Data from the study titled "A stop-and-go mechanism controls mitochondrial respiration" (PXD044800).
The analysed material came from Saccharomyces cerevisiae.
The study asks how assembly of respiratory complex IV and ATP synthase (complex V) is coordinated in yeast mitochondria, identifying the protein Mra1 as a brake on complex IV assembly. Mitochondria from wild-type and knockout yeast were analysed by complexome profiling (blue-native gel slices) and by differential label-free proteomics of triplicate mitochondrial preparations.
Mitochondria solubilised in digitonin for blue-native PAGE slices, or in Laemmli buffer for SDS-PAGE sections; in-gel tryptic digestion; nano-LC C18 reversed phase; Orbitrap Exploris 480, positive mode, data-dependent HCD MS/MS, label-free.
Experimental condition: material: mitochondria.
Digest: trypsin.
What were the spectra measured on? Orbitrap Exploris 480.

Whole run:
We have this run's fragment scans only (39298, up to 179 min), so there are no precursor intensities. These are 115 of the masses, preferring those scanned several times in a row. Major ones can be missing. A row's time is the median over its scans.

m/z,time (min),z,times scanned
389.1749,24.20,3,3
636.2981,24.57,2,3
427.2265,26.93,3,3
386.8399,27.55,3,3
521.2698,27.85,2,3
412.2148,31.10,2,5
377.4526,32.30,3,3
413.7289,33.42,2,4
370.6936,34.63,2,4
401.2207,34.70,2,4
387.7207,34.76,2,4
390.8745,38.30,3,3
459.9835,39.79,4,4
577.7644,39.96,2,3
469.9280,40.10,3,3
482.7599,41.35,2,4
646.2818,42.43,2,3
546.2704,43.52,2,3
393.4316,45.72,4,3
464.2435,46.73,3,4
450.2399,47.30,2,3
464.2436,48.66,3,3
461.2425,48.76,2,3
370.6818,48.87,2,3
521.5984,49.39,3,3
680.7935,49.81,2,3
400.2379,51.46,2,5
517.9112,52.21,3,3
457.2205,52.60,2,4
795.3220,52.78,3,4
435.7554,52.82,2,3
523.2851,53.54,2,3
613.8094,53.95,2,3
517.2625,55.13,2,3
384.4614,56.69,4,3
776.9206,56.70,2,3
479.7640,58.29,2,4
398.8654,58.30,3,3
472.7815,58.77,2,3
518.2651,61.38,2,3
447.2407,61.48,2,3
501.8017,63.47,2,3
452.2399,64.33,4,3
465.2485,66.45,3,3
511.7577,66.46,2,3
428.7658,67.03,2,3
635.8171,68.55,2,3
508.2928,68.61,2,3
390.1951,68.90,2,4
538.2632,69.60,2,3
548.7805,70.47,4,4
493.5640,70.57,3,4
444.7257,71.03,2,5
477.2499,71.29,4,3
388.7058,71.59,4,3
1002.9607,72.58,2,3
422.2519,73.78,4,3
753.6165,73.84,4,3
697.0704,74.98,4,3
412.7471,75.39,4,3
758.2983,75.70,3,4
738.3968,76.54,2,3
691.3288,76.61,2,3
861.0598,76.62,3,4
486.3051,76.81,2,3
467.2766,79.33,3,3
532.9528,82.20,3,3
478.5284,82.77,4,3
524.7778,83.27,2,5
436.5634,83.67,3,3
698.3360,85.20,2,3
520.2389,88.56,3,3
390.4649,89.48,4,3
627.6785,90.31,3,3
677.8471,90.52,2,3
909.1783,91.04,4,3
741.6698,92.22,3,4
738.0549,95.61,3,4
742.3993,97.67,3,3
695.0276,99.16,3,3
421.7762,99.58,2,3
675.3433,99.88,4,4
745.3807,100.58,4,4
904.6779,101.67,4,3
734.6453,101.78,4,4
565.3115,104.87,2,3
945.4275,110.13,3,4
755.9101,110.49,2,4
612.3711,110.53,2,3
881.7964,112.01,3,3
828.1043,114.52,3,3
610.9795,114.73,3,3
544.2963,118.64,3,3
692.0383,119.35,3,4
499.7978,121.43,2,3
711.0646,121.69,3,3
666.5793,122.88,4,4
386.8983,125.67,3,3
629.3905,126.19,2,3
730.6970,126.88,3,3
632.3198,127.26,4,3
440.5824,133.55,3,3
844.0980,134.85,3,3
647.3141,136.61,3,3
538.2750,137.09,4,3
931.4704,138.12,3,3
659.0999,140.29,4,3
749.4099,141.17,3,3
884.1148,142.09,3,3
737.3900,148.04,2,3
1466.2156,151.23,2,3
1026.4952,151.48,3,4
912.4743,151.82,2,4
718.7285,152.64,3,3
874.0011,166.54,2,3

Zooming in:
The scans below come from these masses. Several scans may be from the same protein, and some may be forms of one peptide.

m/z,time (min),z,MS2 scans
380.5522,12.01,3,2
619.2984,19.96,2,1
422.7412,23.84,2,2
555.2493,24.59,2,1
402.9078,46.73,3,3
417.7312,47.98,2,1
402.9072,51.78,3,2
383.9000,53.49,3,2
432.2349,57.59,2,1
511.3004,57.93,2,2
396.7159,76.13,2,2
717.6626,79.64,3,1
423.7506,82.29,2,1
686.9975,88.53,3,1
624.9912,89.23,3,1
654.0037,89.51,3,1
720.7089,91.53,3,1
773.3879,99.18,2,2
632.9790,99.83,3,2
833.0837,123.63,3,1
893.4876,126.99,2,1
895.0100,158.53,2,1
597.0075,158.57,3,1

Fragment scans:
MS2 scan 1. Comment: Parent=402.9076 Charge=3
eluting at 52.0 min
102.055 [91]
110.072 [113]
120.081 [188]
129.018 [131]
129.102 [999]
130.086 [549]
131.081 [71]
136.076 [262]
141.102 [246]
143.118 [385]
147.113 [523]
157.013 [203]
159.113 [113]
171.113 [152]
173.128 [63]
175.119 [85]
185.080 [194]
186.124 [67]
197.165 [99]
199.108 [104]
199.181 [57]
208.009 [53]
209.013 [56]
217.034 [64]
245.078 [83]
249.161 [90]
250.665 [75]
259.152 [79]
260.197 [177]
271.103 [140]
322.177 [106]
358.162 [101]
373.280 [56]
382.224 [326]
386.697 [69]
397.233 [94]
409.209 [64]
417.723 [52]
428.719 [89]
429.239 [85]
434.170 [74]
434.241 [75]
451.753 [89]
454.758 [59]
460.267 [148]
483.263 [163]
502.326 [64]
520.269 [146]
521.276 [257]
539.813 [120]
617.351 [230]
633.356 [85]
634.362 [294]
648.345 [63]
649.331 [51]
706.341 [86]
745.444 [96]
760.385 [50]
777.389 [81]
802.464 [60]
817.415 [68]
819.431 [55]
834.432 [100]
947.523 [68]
Top hit: K[Carbamidomethyl]LYKDEIIK
Confidence: unlikely
Other contenders: KLYK[Carbamidomethyl]DEIIK, unlikely; [Carbamidomethyl]-KLYKDEIIK, unlikely
Marked peaks for the first candidate: 147.11 y1 +K, 260.20 y2 +I, 373.28 y3 +I, 502.33 y4 +E, 617.35 y5 +D, 745.44 y6 +K, 454.76 y7^2+ +Y, 834.43 b6, 417.72 b6^2+, 947.52 b7 +I, 129.10 y1-H2O, 130.09 y1-NH3, 141.10 b2-H2O^2+, 817.42 b6-NH3, 409.21 b6-NH3^2+, 397.23 p-NH3^3+, 358.16 int(DEI), 102.06 imm. E, 136.08 imm. Y

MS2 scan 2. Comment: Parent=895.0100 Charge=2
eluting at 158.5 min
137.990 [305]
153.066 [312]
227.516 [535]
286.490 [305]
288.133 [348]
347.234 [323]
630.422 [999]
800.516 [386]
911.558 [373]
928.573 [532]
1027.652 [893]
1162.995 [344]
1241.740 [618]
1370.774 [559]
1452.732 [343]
Top hit: GFTLEDVVQAVGILSLK
Confidence: probable
Marked peaks: 347.23 y3 +SLK, 630.42 y6 +GIL, 800.52 y8 +AV, 928.57 y9 +Q, 1027.65 y10 +V, 1241.74 y12 +DV, 1370.77 y13 +E, 911.56 y9-NH3, 288.13 b3-H2O

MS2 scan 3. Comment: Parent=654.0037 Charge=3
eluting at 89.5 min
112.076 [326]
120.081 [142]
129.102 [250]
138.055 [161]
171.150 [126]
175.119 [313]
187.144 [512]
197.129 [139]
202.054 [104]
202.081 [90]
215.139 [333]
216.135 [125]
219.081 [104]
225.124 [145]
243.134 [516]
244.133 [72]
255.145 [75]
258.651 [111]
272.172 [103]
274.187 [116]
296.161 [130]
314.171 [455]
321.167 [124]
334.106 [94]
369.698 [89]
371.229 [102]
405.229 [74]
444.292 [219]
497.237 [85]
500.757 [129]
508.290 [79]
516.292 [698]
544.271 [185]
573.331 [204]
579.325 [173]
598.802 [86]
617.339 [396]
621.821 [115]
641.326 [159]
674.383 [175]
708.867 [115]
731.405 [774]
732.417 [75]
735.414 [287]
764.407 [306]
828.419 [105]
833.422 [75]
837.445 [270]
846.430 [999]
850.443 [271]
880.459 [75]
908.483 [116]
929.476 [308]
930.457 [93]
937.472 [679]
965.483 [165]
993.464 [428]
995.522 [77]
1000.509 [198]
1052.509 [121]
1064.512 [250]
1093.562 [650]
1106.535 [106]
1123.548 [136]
Top hit: SKAQEPPVASNSFTPFPR
Confidence: confident
Marked peaks: 175.12 y1 +R, 272.17 y2 +P, 516.29 y4 +PF, 258.65 y4^2+, 617.34 y5 +T, 764.41 y6 +F, 965.48 y8 +NS, 1052.51 y9 +S, 1123.55 y10 +A, 708.87 y13^2+ +PPV, 216.14 b2 +SK, 544.27 b5 +AQE, 641.33 b6 +P, 321.17 b6^2+, 369.70 b7^2+ +P, 837.45 b8 +V, 908.48 b9 +A, 995.52 b10 +S, 598.80 b12^2+ +NS, 255.15 y2-NH3, 833.42 y7-H2O, 1106.54 y10-NH3, 828.42 y15-H2O^2+, 120.08 imm. F

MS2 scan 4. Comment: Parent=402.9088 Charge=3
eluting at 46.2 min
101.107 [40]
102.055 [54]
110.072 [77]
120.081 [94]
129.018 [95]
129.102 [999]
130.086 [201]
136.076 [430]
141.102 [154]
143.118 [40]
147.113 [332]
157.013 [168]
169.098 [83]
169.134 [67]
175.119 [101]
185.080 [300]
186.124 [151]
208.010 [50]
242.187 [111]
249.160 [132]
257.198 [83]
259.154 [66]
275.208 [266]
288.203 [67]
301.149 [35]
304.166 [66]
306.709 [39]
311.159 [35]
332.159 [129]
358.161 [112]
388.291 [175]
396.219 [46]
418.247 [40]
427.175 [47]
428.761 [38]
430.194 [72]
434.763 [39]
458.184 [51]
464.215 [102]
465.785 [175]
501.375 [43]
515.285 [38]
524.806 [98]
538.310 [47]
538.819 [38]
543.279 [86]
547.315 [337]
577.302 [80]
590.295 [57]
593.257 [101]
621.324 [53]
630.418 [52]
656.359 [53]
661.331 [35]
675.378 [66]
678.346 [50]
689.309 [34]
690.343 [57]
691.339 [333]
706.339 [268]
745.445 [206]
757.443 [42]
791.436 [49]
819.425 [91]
Top hit: LYK[Carbamidomethyl]DEIIKK
Confidence: likely
Marked peaks: 147.11 y1 +K, 275.21 y2 +K, 388.29 y3 +I, 501.38 y4 +I, 630.42 y5 +E, 745.45 y6 +D, 465.79 y7^2+ +K[Carbamidomethyl], 547.32 y8^2+ +Y, 577.30 b4, 706.34 b5 +E, 819.43 b6 +I, 129.10 y1-H2O, 130.09 y1-NH3, 257.20 y2-H2O, 306.71 y5-H2O^2+, 538.31 y8-H2O^2+, 689.31 b5-NH3, 249.16 a2, 678.35 a5, 358.16 int(DEI), 430.19 int(K[Carbamidomethyl]DE), 464.22 int(YK[Carbamidomethyl]D), 543.28 int(K[Carbamidomethyl]DEI), 593.26 int(YK[Carbamidomethyl]DE), 101.11 imm. K, 102.06 imm. E, 136.08 imm. Y

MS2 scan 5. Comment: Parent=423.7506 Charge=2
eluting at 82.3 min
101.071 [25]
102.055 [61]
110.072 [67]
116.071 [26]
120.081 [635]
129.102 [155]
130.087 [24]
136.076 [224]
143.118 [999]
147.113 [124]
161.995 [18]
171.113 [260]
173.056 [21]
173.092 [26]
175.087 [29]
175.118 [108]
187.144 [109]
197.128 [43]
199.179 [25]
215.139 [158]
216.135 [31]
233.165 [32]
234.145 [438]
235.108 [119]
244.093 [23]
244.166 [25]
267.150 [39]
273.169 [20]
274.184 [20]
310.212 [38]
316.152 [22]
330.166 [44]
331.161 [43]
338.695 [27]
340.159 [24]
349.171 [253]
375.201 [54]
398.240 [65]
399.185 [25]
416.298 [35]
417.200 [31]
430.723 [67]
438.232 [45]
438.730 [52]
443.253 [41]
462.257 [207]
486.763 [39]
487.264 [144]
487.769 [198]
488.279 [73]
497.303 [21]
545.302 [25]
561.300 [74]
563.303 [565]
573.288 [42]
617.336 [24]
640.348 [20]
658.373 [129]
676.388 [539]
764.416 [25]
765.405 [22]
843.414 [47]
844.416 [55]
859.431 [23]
Top hit: GLLTLDSK
Confidence: confident
Marked peaks: 147.11 y1 +K, 234.15 y2 +S, 349.17 y3 +D, 462.26 y4 +L, 563.30 y5 +T, 676.39 y6 +L, 338.70 y6^2+, 171.11 b2 +GL, 129.10 y1-H2O, 130.09 y1-NH3, 216.14 y2-H2O, 331.16 y3-H2O, 658.37 y6-H2O, 143.12 a2, 187.14 int(LT-CO), 197.13 int(LT-H2O), 215.14 int(LT), 316.15 int(LDS), 330.17 int(TLD), 417.20 int(TLDS), 443.25 int(LTLD)

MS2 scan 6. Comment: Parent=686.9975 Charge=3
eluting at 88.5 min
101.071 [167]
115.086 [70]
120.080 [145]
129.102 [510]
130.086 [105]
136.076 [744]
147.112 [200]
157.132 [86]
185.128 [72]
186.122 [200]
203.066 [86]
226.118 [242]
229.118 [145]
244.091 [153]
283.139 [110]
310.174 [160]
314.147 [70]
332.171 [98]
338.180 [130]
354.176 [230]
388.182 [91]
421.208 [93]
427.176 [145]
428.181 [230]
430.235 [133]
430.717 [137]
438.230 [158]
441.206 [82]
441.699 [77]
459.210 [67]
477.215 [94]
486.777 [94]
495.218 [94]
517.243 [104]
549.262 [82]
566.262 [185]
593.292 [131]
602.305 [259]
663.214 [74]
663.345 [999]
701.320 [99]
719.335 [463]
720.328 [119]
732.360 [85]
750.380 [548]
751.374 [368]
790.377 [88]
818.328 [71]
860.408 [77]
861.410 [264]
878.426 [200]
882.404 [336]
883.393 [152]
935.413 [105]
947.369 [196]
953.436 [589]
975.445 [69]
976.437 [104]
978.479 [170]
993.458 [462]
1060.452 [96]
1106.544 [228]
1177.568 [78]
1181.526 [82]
Top hit: SDGKPSFYALDQSPQQYK
Confidence: confident
Marked peaks: 147.11 y1 +K, 310.17 y2 +Y, 438.23 y3 +Q, 663.35 y5 +PQ, 332.17 y5^2+, 750.38 y6 +S, 878.43 y7 +Q, 993.46 y8 +D, 1106.54 y9 +L, 1177.57 y10 +A, 203.07 b2 +SD, 388.18 b4 +GK, 719.34 b7 +PSF, 882.40 b8 +Y, 441.70 b8^2+, 953.44 b9 +A, 477.22 b9^2+, 1181.53 b11 +LD, 129.10 y1-H2O, 130.09 y1-NH3, 421.21 y3-NH3, 549.26 y4-NH3, 732.36 y6-H2O, 860.41 y7-H2O, 861.41 y7-NH3, 430.72 y7-H2O^2+, 975.45 y8-H2O, 976.44 y8-NH3, 701.32 b7-H2O, 935.41 b9-H2O, 157.13 int(AL-CO), 185.13 int(AL), 186.12 int(GK), 226.12 int(PQ), 229.12 int(LD), 244.09 int(DQ), 354.18 int(PQQ), 441.21 int(QSPQ), 495.22 int(PSFY), 101.07 imm. Q, 120.08 imm. F, 136.08 imm. Y

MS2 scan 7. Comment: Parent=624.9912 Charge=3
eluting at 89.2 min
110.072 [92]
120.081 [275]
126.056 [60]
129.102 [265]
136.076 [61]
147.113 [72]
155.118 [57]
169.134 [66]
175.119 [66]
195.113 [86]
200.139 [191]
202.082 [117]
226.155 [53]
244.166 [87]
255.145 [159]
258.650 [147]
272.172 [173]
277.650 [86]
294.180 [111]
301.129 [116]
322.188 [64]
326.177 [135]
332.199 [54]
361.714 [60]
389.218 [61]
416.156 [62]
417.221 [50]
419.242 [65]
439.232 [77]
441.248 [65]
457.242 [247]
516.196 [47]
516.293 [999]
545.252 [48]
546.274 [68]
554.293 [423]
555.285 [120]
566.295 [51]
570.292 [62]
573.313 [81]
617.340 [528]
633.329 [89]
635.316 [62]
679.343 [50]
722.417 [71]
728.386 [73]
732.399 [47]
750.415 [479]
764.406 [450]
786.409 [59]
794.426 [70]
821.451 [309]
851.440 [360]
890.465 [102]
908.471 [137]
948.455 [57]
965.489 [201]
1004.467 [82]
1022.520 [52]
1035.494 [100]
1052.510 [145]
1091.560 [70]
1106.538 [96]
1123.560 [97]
Against scan 3, the neutral mass is about 87.04 Da lighter. Shared peaks include that scan's y2, y4, y4^2+, y5, y6, y8, y9 and y10. Moved by the same mass, divided by the ion's charge: that scan's b5 to 457.24 (b4 here), b6 to 554.29 (b5 here), b6^2+ to 277.65 (b5^2+ here), b7^2+ to 326.18 (b6^2+ here), b8 to 750.42 (b7 here).
Top hit: KAQEPPVASNSFTPFPR
Confidence: confident
Marked peaks: 175.12 y1 +R, 272.17 y2 +P, 419.24 y3 +F, 516.29 y4 +P, 258.65 y4^2+, 617.34 y5 +T, 764.41 y6 +F, 851.44 y7 +S, 965.49 y8 +N, 1052.51 y9 +S, 1123.56 y10 +A, 200.14 b2 +KA, 457.24 b4 +QE, 554.29 b5 +P, 277.65 b5^2+, 326.18 b6^2+ +P, 750.42 b7 +V, 821.45 b8 +A, 1022.52 b10 +SN, 555.29 b11^2+ +S, 679.34 b13^2+ +FT, 255.15 y2-NH3, 417.22 y7-H2O^2+, 948.46 y8-NH3, 1035.49 y9-NH3, 1106.54 y10-NH3, 439.23 b4-H2O, 633.33 b6-H2O, 732.40 b7-H2O, 890.47 b9-H2O, 1091.56 b11-H2O, 546.27 b11-H2O^2+, 722.42 a7, 195.11 int(PP), 202.08 int(SN), 294.18 int(PPV), 566.30 int(PPVASN), 120.08 imm. F

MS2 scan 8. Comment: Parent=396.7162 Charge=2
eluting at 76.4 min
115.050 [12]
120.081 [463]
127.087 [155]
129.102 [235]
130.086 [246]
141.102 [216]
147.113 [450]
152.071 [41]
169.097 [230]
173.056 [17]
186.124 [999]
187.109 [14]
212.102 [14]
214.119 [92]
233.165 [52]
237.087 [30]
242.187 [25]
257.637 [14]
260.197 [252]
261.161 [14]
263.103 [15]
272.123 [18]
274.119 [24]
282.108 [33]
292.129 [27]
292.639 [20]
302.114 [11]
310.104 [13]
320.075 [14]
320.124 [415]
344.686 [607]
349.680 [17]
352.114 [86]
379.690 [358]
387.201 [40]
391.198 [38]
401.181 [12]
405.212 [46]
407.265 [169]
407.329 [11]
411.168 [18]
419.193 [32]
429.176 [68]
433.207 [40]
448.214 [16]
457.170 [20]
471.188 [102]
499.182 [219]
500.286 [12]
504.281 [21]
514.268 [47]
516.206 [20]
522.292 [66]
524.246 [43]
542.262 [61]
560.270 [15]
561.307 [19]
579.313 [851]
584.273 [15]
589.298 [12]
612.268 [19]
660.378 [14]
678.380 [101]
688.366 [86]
Top hit: NVGDFIK
Confidence: confident
Marked peaks: 147.11 y1 +K, 260.20 y2 +I, 407.27 y3 +F, 522.29 y4 +D, 579.31 y5 +G, 678.38 y6 +V, 214.12 b2 +NV, 129.10 y1-H2O, 130.09 y1-NH3, 242.19 y2-H2O, 504.28 y4-H2O, 561.31 y5-H2O, 660.38 y6-H2O, 516.21 b5-NH3, 186.12 a2, 173.06 int(GD), 233.17 int(FI-CO), 261.16 int(FI), 263.10 int(DF), 272.12 int(VGD), 320.12 int(GDF), 419.19 int(VGDF), 433.21 int(GDFI), 120.08 imm. F

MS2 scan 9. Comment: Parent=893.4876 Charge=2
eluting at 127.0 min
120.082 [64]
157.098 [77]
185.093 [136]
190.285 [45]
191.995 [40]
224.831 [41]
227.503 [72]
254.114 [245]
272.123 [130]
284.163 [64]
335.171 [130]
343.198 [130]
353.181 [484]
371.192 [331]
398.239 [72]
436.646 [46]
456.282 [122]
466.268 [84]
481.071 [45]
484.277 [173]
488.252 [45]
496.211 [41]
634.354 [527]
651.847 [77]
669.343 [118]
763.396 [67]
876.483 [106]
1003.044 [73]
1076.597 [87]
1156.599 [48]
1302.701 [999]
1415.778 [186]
Top hit: SPSVIPESILEPYNIK
Confidence: confident
Marked peaks: 634.35 y5, 763.40 y6 +E, 876.48 y7 +L, 1076.60 y9 +SI, 1302.70 y11 +PE, 651.85 y11^2+, 1415.78 y12 +I, 185.09 b2 +SP, 272.12 b3 +S, 371.19 b4 +V, 484.28 b5 +I, 254.11 b3-H2O, 353.18 b4-H2O, 466.27 b5-H2O, 157.10 a2, 343.20 a4, 456.28 a5, 284.16 int(PSV), 488.25 int(PYNI), 669.34 int(PESILE)

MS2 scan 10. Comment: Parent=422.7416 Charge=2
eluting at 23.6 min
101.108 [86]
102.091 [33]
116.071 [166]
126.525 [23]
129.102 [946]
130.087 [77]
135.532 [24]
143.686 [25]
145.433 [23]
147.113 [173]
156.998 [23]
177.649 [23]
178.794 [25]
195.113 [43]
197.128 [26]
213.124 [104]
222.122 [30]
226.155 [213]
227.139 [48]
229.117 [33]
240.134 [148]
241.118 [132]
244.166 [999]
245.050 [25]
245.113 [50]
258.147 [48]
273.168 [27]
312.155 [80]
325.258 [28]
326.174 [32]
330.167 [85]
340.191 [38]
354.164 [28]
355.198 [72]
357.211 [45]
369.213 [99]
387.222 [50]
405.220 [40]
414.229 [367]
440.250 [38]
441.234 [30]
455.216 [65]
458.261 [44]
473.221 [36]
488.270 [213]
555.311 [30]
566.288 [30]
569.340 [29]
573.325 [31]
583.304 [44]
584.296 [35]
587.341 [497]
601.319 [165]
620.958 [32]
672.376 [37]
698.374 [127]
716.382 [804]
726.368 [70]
Top hit: KEVTE[Methyl]PK
Confidence: probable
Marked peaks: 147.11 y1 +K, 244.17 y2 +P, 387.22 y3 +E[Methyl], 488.27 y4 +T, 587.34 y5 +V, 716.38 y6 +E, 258.15 b2 +KE, 357.21 b3 +V, 458.26 b4 +T, 601.32 b5 +E[Methyl], 698.37 b6 +P, 129.10 y1-H2O, 130.09 y1-NH3, 226.16 y2-H2O, 227.14 y2-NH3, 369.21 y3-H2O, 240.13 b2-H2O, 241.12 b2-NH3, 340.19 b3-NH3, 440.25 b4-H2O, 441.23 b4-NH3, 583.30 b5-H2O, 584.30 b5-NH3, 101.11 a1, 573.33 a5, 414.23 p-NH3^2+, 229.12 int(EV), 245.11 int(TE[Methyl]), 312.16 int(EVT-H2O), 330.17 int(EVT), 473.22 int(EVTE[Methyl])

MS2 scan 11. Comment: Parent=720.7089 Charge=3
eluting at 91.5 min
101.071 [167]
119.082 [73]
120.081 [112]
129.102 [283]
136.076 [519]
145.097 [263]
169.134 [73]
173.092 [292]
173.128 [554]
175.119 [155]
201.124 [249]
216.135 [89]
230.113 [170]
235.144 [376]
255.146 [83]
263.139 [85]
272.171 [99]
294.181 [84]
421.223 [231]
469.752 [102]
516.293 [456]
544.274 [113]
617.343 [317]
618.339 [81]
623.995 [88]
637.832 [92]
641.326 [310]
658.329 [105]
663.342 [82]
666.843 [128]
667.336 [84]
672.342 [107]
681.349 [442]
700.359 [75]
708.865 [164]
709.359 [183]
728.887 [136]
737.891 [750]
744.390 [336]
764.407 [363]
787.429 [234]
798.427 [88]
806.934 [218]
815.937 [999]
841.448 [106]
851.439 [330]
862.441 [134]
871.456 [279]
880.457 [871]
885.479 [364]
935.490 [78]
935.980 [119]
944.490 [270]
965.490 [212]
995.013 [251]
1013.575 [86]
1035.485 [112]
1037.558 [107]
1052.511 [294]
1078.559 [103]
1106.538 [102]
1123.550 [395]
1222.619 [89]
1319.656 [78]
Relative to scan 3, this peptide measures about 200.12 Da heavier. Recurring here: that scan's y2, y4, y5, y6, y8, y9, y10 and y13^2+. Moved by the same mass, divided by the ion's charge: that scan's b5 to 744.39 (b7 here), b6 to 841.45 (b8 here), b6^2+ to 421.22 (b8^2+ here), b7^2+ to 469.75 (b9^2+ here), b8 to 1037.56 (b10 here).
Top hit: TVSKAQEPPVASNSFTPFPR
Confidence: confident
Marked peaks: 175.12 y1 +R, 272.17 y2 +P, 516.29 y4 +PF, 617.34 y5 +T, 764.41 y6 +F, 851.44 y7 +S, 965.49 y8 +N, 1052.51 y9 +S, 1123.55 y10 +A, 1222.62 y11 +V, 1319.66 y12 +P, 708.87 y13^2+ +P, 201.12 b2 +TV, 744.39 b7, 841.45 b8 +P, 421.22 b8^2+, 469.75 b9^2+ +P, 1037.56 b10 +V, 255.15 y2-NH3, 1035.49 y9-NH3, 1106.54 y10-NH3, 700.36 y13-NH3^2+, 235.14 b5-H2O^2+, 862.44 b17-H2O^2+, 935.98 b18-H2O^2+, 173.13 a2, 216.14 int(SK), 294.18 int(PPV), 101.07 imm. Q, 120.08 imm. F

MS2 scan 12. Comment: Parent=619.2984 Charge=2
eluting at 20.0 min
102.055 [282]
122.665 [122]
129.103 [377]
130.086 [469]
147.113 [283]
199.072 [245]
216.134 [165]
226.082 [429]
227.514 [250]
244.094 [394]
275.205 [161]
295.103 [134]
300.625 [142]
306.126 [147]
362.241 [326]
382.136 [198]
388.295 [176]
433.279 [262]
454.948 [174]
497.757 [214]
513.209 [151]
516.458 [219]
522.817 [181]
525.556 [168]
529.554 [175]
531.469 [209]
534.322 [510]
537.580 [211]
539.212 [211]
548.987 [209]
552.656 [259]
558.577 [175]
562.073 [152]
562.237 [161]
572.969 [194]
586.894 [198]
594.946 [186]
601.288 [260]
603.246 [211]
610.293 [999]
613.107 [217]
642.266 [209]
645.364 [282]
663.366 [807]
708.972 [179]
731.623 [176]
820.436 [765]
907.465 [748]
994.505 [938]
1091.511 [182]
Top hit: ENSSE[Methyl]E[Methyl]TASKK
Confidence: probable
Marked peaks: 147.11 y1 +K, 275.21 y2 +K, 362.24 y3 +S, 433.28 y4 +A, 534.32 y5 +T, 820.44 y7 +E[Methyl]E[Methyl], 907.47 y8 +S, 994.51 y9 +S, 497.76 y9^2+, 244.09 b2 +EN, 129.10 y1-H2O, 130.09 y1-NH3, 1091.51 y10-NH3, 226.08 b2-H2O, 102.06 a1, 610.29 p-H2O^2+, 216.13 int(SK)

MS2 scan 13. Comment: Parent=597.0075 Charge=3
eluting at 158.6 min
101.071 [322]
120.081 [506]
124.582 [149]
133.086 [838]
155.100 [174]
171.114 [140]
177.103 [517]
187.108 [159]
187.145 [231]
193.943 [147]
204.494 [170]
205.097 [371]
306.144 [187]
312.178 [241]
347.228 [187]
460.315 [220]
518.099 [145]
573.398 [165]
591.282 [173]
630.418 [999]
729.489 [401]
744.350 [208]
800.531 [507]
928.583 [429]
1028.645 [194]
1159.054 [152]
The same neutral mass as scan 2, in a different charge state and at about the same time. The peaks in common include that scan's y3, y6, y8 and y9.
Top hit: GFTLEDVVQAVGILSLK
Confidence: confident
Marked peaks: 347.23 y3 +SLK, 460.32 y4 +L, 573.40 y5 +I, 630.42 y6 +G, 729.49 y7 +V, 800.53 y8 +A, 928.58 y9 +Q, 205.10 b2 +GF, 306.14 b3 +T, 744.35 b7-H2O, 177.10 a2, 171.11 int(AV), 101.07 imm. Q, 120.08 imm. F

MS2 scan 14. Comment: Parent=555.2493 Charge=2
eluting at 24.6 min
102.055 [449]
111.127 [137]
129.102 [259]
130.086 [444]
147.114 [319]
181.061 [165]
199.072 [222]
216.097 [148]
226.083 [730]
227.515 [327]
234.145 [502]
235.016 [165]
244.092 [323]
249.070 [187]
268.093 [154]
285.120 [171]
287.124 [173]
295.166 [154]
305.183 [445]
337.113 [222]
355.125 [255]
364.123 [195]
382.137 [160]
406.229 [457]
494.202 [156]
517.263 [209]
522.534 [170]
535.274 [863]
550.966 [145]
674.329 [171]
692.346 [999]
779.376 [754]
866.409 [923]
Against scan 12, the neutral mass is about 128.10 Da lighter. The peaks in common include that scan's b2 and y1. Moved by the same mass: that scan's y3 to 234.15 (y2 here), y4 to 305.18 (y3 here), y5 to 406.23 (y4 here), y7 to 692.35 (y6 here), y8 to 779.38 (y7 here).
Top hit: ENSSE[Methyl]E[Methyl]TASK
Confidence: probable
Marked peaks: 147.11 y1 +K, 234.15 y2 +S, 305.18 y3 +A, 406.23 y4 +T, 692.35 y6 +E[Methyl]E[Methyl], 779.38 y7 +S, 866.41 y8 +S, 244.09 b2 +EN, 129.10 y1-H2O, 130.09 y1-NH3, 674.33 y6-H2O, 226.08 b2-H2O, 102.06 a1, 216.10 a2, 287.12 int(E[Methyl]E[Methyl])

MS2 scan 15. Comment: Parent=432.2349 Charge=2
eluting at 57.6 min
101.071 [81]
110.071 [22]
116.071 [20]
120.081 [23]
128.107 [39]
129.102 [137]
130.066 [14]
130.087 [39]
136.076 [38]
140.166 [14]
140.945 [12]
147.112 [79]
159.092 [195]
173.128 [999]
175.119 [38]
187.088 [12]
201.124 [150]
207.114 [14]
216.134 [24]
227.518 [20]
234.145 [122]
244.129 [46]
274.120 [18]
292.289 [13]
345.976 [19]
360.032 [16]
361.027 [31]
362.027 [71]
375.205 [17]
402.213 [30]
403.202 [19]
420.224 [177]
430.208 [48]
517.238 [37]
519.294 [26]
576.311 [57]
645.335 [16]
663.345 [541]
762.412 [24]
Top hit: TVSGVWSK
Confidence: confident
Marked peaks: 147.11 y1 +K, 234.15 y2 +S, 420.22 y3 +W, 519.29 y4 +V, 576.31 y5 +G, 663.35 y6 +S, 762.41 y7 +V, 201.12 b2 +TV, 129.10 y1-H2O, 130.09 y1-NH3, 216.13 y2-H2O, 402.21 y3-H2O, 403.20 y3-NH3, 645.34 y6-H2O, 173.13 a2, 244.13 int(VSG), 274.12 int(WS), 430.21 int(SGVW), 159.09 imm. W

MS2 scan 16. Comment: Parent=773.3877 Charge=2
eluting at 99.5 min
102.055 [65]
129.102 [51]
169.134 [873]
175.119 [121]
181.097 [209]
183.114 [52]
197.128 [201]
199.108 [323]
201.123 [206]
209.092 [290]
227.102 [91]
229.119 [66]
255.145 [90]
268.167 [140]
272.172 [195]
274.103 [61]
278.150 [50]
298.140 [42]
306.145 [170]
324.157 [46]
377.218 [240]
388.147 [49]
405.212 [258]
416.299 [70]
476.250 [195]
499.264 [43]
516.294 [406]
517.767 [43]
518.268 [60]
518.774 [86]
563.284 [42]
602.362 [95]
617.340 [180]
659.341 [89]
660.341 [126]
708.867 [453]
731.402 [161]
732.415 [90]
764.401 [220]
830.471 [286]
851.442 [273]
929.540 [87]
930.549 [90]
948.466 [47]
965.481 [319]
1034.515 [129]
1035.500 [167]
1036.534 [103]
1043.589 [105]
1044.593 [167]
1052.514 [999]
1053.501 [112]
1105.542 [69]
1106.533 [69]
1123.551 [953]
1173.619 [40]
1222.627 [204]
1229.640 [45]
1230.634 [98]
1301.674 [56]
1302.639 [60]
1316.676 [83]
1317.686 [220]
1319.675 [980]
Compared with scan 7, the neutral mass is about 327.19 Da lighter. The peaks in common include scan 7's y2, y4, y5, y6, y7, y8, y9 and y10. Shifted by that mass: that scan's b5 to 227.10 (b2 here).
Top hit: EPPVASNSFTPFPR
Confidence: confident
Marked peaks: 175.12 y1 +R, 272.17 y2 +P, 516.29 y4 +PF, 617.34 y5 +T, 764.40 y6 +F, 851.44 y7 +S, 965.48 y8 +N, 1052.51 y9 +S, 1123.55 y10 +A, 1222.63 y11 +V, 1319.68 y12 +P, 660.34 y12^2+, 708.87 y13^2+ +P, 227.10 b2 +EP, 324.16 b3 +P, 255.15 y2-NH3, 499.26 y4-NH3, 948.47 y8-NH3, 1034.52 y9-H2O, 1035.50 y9-NH3, 1105.54 y10-H2O, 1106.53 y10-NH3, 1301.67 y12-H2O, 1302.64 y12-NH3, 209.09 b2-H2O, 306.15 b3-H2O, 405.21 b4-H2O, 476.25 b5-H2O, 563.28 b6-H2O, 102.06 a1, 199.11 a2, 169.13 int(PV-CO), 197.13 int(PV), 268.17 int(PVA)

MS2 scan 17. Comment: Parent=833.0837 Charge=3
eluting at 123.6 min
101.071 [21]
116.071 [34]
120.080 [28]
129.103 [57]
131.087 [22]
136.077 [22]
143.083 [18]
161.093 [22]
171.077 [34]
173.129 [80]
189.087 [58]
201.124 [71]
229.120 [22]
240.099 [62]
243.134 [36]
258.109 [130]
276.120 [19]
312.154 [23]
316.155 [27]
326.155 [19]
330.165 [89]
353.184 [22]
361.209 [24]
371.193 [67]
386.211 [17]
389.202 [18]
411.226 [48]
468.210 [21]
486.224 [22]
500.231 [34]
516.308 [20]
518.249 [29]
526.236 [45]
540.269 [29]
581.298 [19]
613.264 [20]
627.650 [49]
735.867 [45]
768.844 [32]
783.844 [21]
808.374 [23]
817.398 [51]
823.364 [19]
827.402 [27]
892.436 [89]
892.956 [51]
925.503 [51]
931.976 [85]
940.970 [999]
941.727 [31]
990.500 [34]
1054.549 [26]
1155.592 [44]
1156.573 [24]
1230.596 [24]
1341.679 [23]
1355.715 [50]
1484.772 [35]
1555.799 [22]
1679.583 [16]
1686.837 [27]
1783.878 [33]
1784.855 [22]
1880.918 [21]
Top hit: STSIEVPPMAESLTEGSLKEYTK
Confidence: confident
Marked peaks: 411.23 y3 +YTK, 540.27 y4 +E, 925.50 y8, 1054.55 y9 +E, 1155.59 y10 +T, 1355.72 y12 +SL, 1484.77 y13 +E, 1555.80 y14 +A, 1686.84 y15 +M, 1783.88 y16 +P, 892.44 y16^2+, 1880.92 y17 +P, 940.97 y17^2+, 990.50 y18^2+ +V, 189.09 b2 +ST, 276.12 b3 +S, 389.20 b4 +I, 518.25 b5 +E, 129.10 y1-H2O, 116.07 y2-NH3^2+, 931.98 y17-H2O^2+, 171.08 b2-H2O, 258.11 b3-H2O, 371.19 b4-H2O, 500.23 b5-H2O, 161.09 a2, 361.21 a4, 827.40 p-NH3^3+, 173.13 int(SI-CO), 201.12 int(SI), 229.12 int(EV), 243.13 int(IE), 312.15 int(SIE-H2O), 326.16 int(PPM), 330.17 int(SIE), 526.24 int(PPMAE), 613.26 int(PPMAES), 136.08 imm. Y

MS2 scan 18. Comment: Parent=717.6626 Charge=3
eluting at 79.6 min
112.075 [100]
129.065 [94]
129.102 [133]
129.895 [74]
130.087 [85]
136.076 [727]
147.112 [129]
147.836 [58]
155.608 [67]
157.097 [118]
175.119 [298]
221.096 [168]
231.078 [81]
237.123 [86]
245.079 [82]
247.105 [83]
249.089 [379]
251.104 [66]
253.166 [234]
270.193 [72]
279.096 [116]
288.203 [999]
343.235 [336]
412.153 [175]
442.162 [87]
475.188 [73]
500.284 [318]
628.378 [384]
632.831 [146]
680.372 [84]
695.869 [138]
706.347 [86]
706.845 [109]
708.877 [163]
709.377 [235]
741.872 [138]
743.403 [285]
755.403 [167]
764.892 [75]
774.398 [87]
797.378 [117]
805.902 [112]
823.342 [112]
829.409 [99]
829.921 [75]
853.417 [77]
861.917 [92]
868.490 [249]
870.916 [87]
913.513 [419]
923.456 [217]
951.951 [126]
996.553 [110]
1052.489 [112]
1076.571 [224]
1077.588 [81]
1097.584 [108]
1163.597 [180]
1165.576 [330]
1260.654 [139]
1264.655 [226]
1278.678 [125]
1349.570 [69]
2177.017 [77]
Top hit: M[Oxidation]TYEQAM[Oxidation]TSYGIDKPDLR
Confidence: confident
Marked peaks: 175.12 y1 +R, 288.20 y2 +L, 500.28 y4 +PD, 628.38 y5 +K, 743.40 y6 +D, 913.51 y8 +GI, 1076.57 y9 +Y, 1163.60 y10 +S, 1264.66 y11 +T, 632.83 y11^2+, 706.35 y12^2+ +M[Oxidation], 741.87 y13^2+ +A, 805.90 y14^2+ +Q, 951.95 y16^2+ +YE, 249.09 b2 +M[Oxidation]T, 412.15 b3 +Y, 270.19 y2-H2O, 797.38 y14-NH3^2+, 231.08 b2-H2O, 221.10 a2, 251.10 int(SY), 136.08 imm. Y, 706.85 y12^2+ 13C

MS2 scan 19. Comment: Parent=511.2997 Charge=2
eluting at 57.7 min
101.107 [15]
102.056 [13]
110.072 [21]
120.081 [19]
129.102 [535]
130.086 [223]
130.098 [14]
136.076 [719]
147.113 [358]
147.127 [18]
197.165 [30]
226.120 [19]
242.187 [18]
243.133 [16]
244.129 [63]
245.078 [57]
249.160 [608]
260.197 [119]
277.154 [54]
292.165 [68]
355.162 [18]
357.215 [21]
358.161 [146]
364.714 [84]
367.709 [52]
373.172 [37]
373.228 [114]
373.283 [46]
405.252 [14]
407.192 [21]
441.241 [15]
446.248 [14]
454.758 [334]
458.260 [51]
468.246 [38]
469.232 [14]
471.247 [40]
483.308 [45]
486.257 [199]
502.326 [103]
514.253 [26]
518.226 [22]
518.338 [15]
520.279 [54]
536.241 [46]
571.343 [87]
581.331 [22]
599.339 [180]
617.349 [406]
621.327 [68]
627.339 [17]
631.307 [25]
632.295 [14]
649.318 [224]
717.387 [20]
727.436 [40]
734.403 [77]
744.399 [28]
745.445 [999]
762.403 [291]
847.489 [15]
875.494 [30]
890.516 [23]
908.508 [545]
Top hit: LYKDEIIK
Confidence: confident
Marked peaks: 147.11 y1 +K, 260.20 y2 +I, 373.28 y3 +I, 502.33 y4 +E, 617.35 y5 +D, 745.45 y6 +K, 373.23 y6^2+, 908.51 y7 +Y, 454.76 y7^2+, 277.15 b2 +LY, 405.25 b3 +K, 520.28 b4 +D, 649.32 b5 +E, 762.40 b6 +I, 875.49 b7 +I, 129.10 y1-H2O, 130.09 y1-NH3, 242.19 y2-H2O, 599.34 y5-H2O, 727.44 y6-H2O, 364.71 y6-NH3^2+, 446.25 y7-NH3^2+, 631.31 b5-H2O, 632.30 b5-NH3, 744.40 b6-H2O, 249.16 a2, 621.33 a5, 734.40 a6, 847.49 a7, 243.13 int(EI), 244.13 int(KD), 245.08 int(DE), 292.17 int(YK), 355.16 int(KDE-H2O), 358.16 int(DEI), 373.17 int(KDE), 407.19 int(YKD), 471.25 int(DEII), 486.26 int(KDEI), 101.11 imm. K, 102.06 imm. E, 136.08 imm. Y

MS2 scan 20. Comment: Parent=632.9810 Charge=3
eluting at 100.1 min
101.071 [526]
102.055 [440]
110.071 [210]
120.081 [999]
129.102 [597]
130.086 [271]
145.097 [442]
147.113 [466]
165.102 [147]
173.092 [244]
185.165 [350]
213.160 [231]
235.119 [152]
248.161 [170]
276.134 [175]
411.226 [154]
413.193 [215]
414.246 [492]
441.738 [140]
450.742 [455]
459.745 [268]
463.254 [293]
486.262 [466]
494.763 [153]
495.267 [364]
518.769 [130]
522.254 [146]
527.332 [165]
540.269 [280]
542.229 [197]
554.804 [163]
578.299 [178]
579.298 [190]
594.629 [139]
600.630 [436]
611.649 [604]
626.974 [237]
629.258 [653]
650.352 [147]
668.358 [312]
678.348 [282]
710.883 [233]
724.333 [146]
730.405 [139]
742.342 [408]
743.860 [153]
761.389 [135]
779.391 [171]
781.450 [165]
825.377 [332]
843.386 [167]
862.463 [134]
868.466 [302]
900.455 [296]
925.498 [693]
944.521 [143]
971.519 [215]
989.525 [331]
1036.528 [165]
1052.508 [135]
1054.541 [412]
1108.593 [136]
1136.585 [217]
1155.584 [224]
Compared with scan 17, the neutral mass is about 600.31 Da lighter. Shared peaks include that scan's y3, y4, y8, y9 and y10.
Top hit: PPM[Oxidation]AESLTEGSLKEYTK
Confidence: confident
Marked peaks: 147.11 y1 +K, 248.16 y2 +T, 411.23 y3 +Y, 540.27 y4 +E, 668.36 y5 +K, 781.45 y6 +L, 868.47 y7 +S, 925.50 y8 +G, 463.25 y8^2+, 1054.54 y9 +E, 1155.58 y10 +T, 578.30 y10^2+, 678.35 y12^2+ +SL, 900.46 y16^2+, 600.63 y16^3+, 413.19 b4, 542.23 b5 +E, 629.26 b6 +S, 742.34 b7 +L, 843.39 b8 +T, 743.86 b14^2+, 825.38 b15^2+ +Y, 129.10 y1-H2O, 130.09 y1-NH3, 522.25 y4-H2O, 650.35 y5-H2O, 1036.53 y9-H2O, 518.77 y9-H2O^2+, 724.33 b7-H2O, 779.39 b8-CH4SO, 611.65 p-CH4SO^3+, 626.97 p-H2O^3+, 102.06 imm. E

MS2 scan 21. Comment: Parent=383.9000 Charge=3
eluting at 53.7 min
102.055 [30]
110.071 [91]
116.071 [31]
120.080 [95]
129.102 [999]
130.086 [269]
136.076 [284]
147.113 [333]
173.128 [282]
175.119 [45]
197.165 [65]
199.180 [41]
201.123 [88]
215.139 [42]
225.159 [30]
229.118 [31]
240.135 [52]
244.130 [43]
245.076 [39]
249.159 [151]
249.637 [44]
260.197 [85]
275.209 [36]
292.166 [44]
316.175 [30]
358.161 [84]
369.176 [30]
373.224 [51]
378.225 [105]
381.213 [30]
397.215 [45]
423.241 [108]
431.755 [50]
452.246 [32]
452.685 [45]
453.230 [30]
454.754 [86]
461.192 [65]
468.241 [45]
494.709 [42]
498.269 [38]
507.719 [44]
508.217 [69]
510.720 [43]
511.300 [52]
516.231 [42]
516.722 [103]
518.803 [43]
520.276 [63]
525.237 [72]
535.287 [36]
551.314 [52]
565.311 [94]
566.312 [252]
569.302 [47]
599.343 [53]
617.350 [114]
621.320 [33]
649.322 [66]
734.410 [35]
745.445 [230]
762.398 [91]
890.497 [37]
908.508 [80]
Compared with scan 19, the neutral mass is about 128.09 Da heavier. Shared peaks include that scan's y1, y2, y5, y6, y6^2+, y7 and y7^2+. Shifted by that mass: that scan's b6 to 890.50 (b7 here).
Top hit: KLYKDEIIK
Confidence: confident
Marked peaks: 147.11 y1 +K, 260.20 y2 +I, 617.35 y5 +DEI, 745.45 y6 +K, 373.22 y6^2+, 908.51 y7 +Y, 454.75 y7^2+, 511.30 y8^2+ +L, 890.50 b7, 129.10 y1-H2O, 130.09 y1-NH3, 599.34 y5-H2O, 225.16 b2-NH3, 316.18 b5-NH3^2+, 378.23 p-NH3^3+, 358.16 int(DEI), 520.28 int(LYKD), 102.06 imm. E, 136.08 imm. Y

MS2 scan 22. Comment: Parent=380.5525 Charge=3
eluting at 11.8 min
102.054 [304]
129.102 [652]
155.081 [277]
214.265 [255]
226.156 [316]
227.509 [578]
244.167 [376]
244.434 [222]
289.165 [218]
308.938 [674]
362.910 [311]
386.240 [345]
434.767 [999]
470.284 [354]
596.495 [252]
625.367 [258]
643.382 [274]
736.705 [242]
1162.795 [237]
Top hit: EAAPKKEAAPK
Confidence: confident
Marked peaks: 244.17 y2 +PK, 386.24 y4 +AA, 643.38 y6 +KE, 434.77 y8^2+ +PK, 470.28 y9^2+ +A, 625.37 b6, 129.10 y1-H2O, 226.16 y2-H2O, 102.05 a1

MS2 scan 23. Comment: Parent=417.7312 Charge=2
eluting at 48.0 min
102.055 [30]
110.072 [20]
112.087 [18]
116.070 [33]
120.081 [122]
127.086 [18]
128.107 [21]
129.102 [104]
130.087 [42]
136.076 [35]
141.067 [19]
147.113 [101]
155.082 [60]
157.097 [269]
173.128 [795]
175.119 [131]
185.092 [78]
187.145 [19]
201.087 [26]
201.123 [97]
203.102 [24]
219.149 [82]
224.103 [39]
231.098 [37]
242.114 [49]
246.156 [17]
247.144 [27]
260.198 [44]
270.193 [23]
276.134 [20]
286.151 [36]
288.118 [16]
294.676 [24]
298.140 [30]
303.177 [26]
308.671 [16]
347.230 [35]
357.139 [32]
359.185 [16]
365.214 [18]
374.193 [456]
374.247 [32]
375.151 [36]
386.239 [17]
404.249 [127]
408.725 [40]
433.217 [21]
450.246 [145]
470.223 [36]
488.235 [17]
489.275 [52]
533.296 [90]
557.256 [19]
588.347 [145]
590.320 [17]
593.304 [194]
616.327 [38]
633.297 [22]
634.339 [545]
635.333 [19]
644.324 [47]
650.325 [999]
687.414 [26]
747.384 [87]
Top hit: SLTEGSLK
Confidence: confident
Marked peaks: 147.11 y1 +K, 260.20 y2 +L, 347.23 y3 +S, 404.25 y4 +G, 533.30 y5 +E, 634.34 y6 +T, 201.12 b2 +SL, 488.24 b5 +TEG, 129.10 y1-H2O, 130.09 y1-NH3, 386.24 y4-H2O, 616.33 y6-H2O, 308.67 y6-H2O^2+, 365.21 y7-H2O^2+, 470.22 b5-H2O, 557.26 b6-H2O, 173.13 a2, 408.73 p-H2O^2+, 288.12 int(TEG), 375.15 int(TEGS), 102.06 imm. E

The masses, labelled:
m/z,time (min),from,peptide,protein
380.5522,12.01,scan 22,EAAPKKEAAPK,KGD2
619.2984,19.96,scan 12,ENSSE[Methyl]E[Methyl]TASKK,KGD2
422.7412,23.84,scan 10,KEVTE[Methyl]PK,KGD2
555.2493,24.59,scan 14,ENSSE[Methyl]E[Methyl]TASK,KGD2
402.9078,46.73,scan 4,LYK[Carbamidomethyl]DEIIKK (uncertain),"KGD2, if the peptide is right"
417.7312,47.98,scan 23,SLTEGSLK,KGD2
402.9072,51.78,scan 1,K[Carbamidomethyl]LYKDEIIK (only a guess),"KGD2, if the peptide is right"
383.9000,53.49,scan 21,KLYKDEIIK,KGD2
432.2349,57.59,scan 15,TVSGVWSK,MSD1
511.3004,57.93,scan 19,LYKDEIIK,KGD2
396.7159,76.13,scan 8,NVGDFIK,KGD2
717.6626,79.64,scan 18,M[Oxidation]TYEQAM[Oxidation]TSYGIDKPDLR,MSD1
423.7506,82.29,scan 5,GLLTLDSK,MSD1
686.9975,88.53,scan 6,SDGKPSFYALDQSPQQYK,MSD1
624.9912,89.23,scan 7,KAQEPPVASNSFTPFPR,KGD2
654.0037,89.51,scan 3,SKAQEPPVASNSFTPFPR,KGD2
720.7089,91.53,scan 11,TVSKAQEPPVASNSFTPFPR,KGD2
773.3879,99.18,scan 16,EPPVASNSFTPFPR,KGD2
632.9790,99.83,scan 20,PPM[Oxidation]AESLTEGSLKEYTK,KGD2
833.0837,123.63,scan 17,STSIEVPPMAESLTEGSLKEYTK,KGD2
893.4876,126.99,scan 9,SPSVIPESILEPYNIK,MSD1
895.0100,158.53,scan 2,GFTLEDVVQAVGILSLK,MSD1
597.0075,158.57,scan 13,GFTLEDVVQAVGILSLK,MSD1

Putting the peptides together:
- Scans 2, 5, 6, 9, 13, 15 and 18: 6 peptides of Aspartate--tRNA ligase, mitochondrial (MSD1, P15179). These scans cover residues 91-107, 212-229, 282-289, 295-302, 320-337 and 637-652 of its 658 residues.
- Scans 3, 7, 8, 10, 11, 12, 14, 16, 17, 19, 20, 21, 22 and 23: 14 peptides of Dihydrolipoyllysine-residue succinyltransferase component of 2-oxoglutarate dehydrogenase complex, mitochondrial (KGD2, P19262). These scans cover residues 73-102, 178-206, 214-233 and 277-285 of its 463 residues. Scans 1 and 4 may belong here too.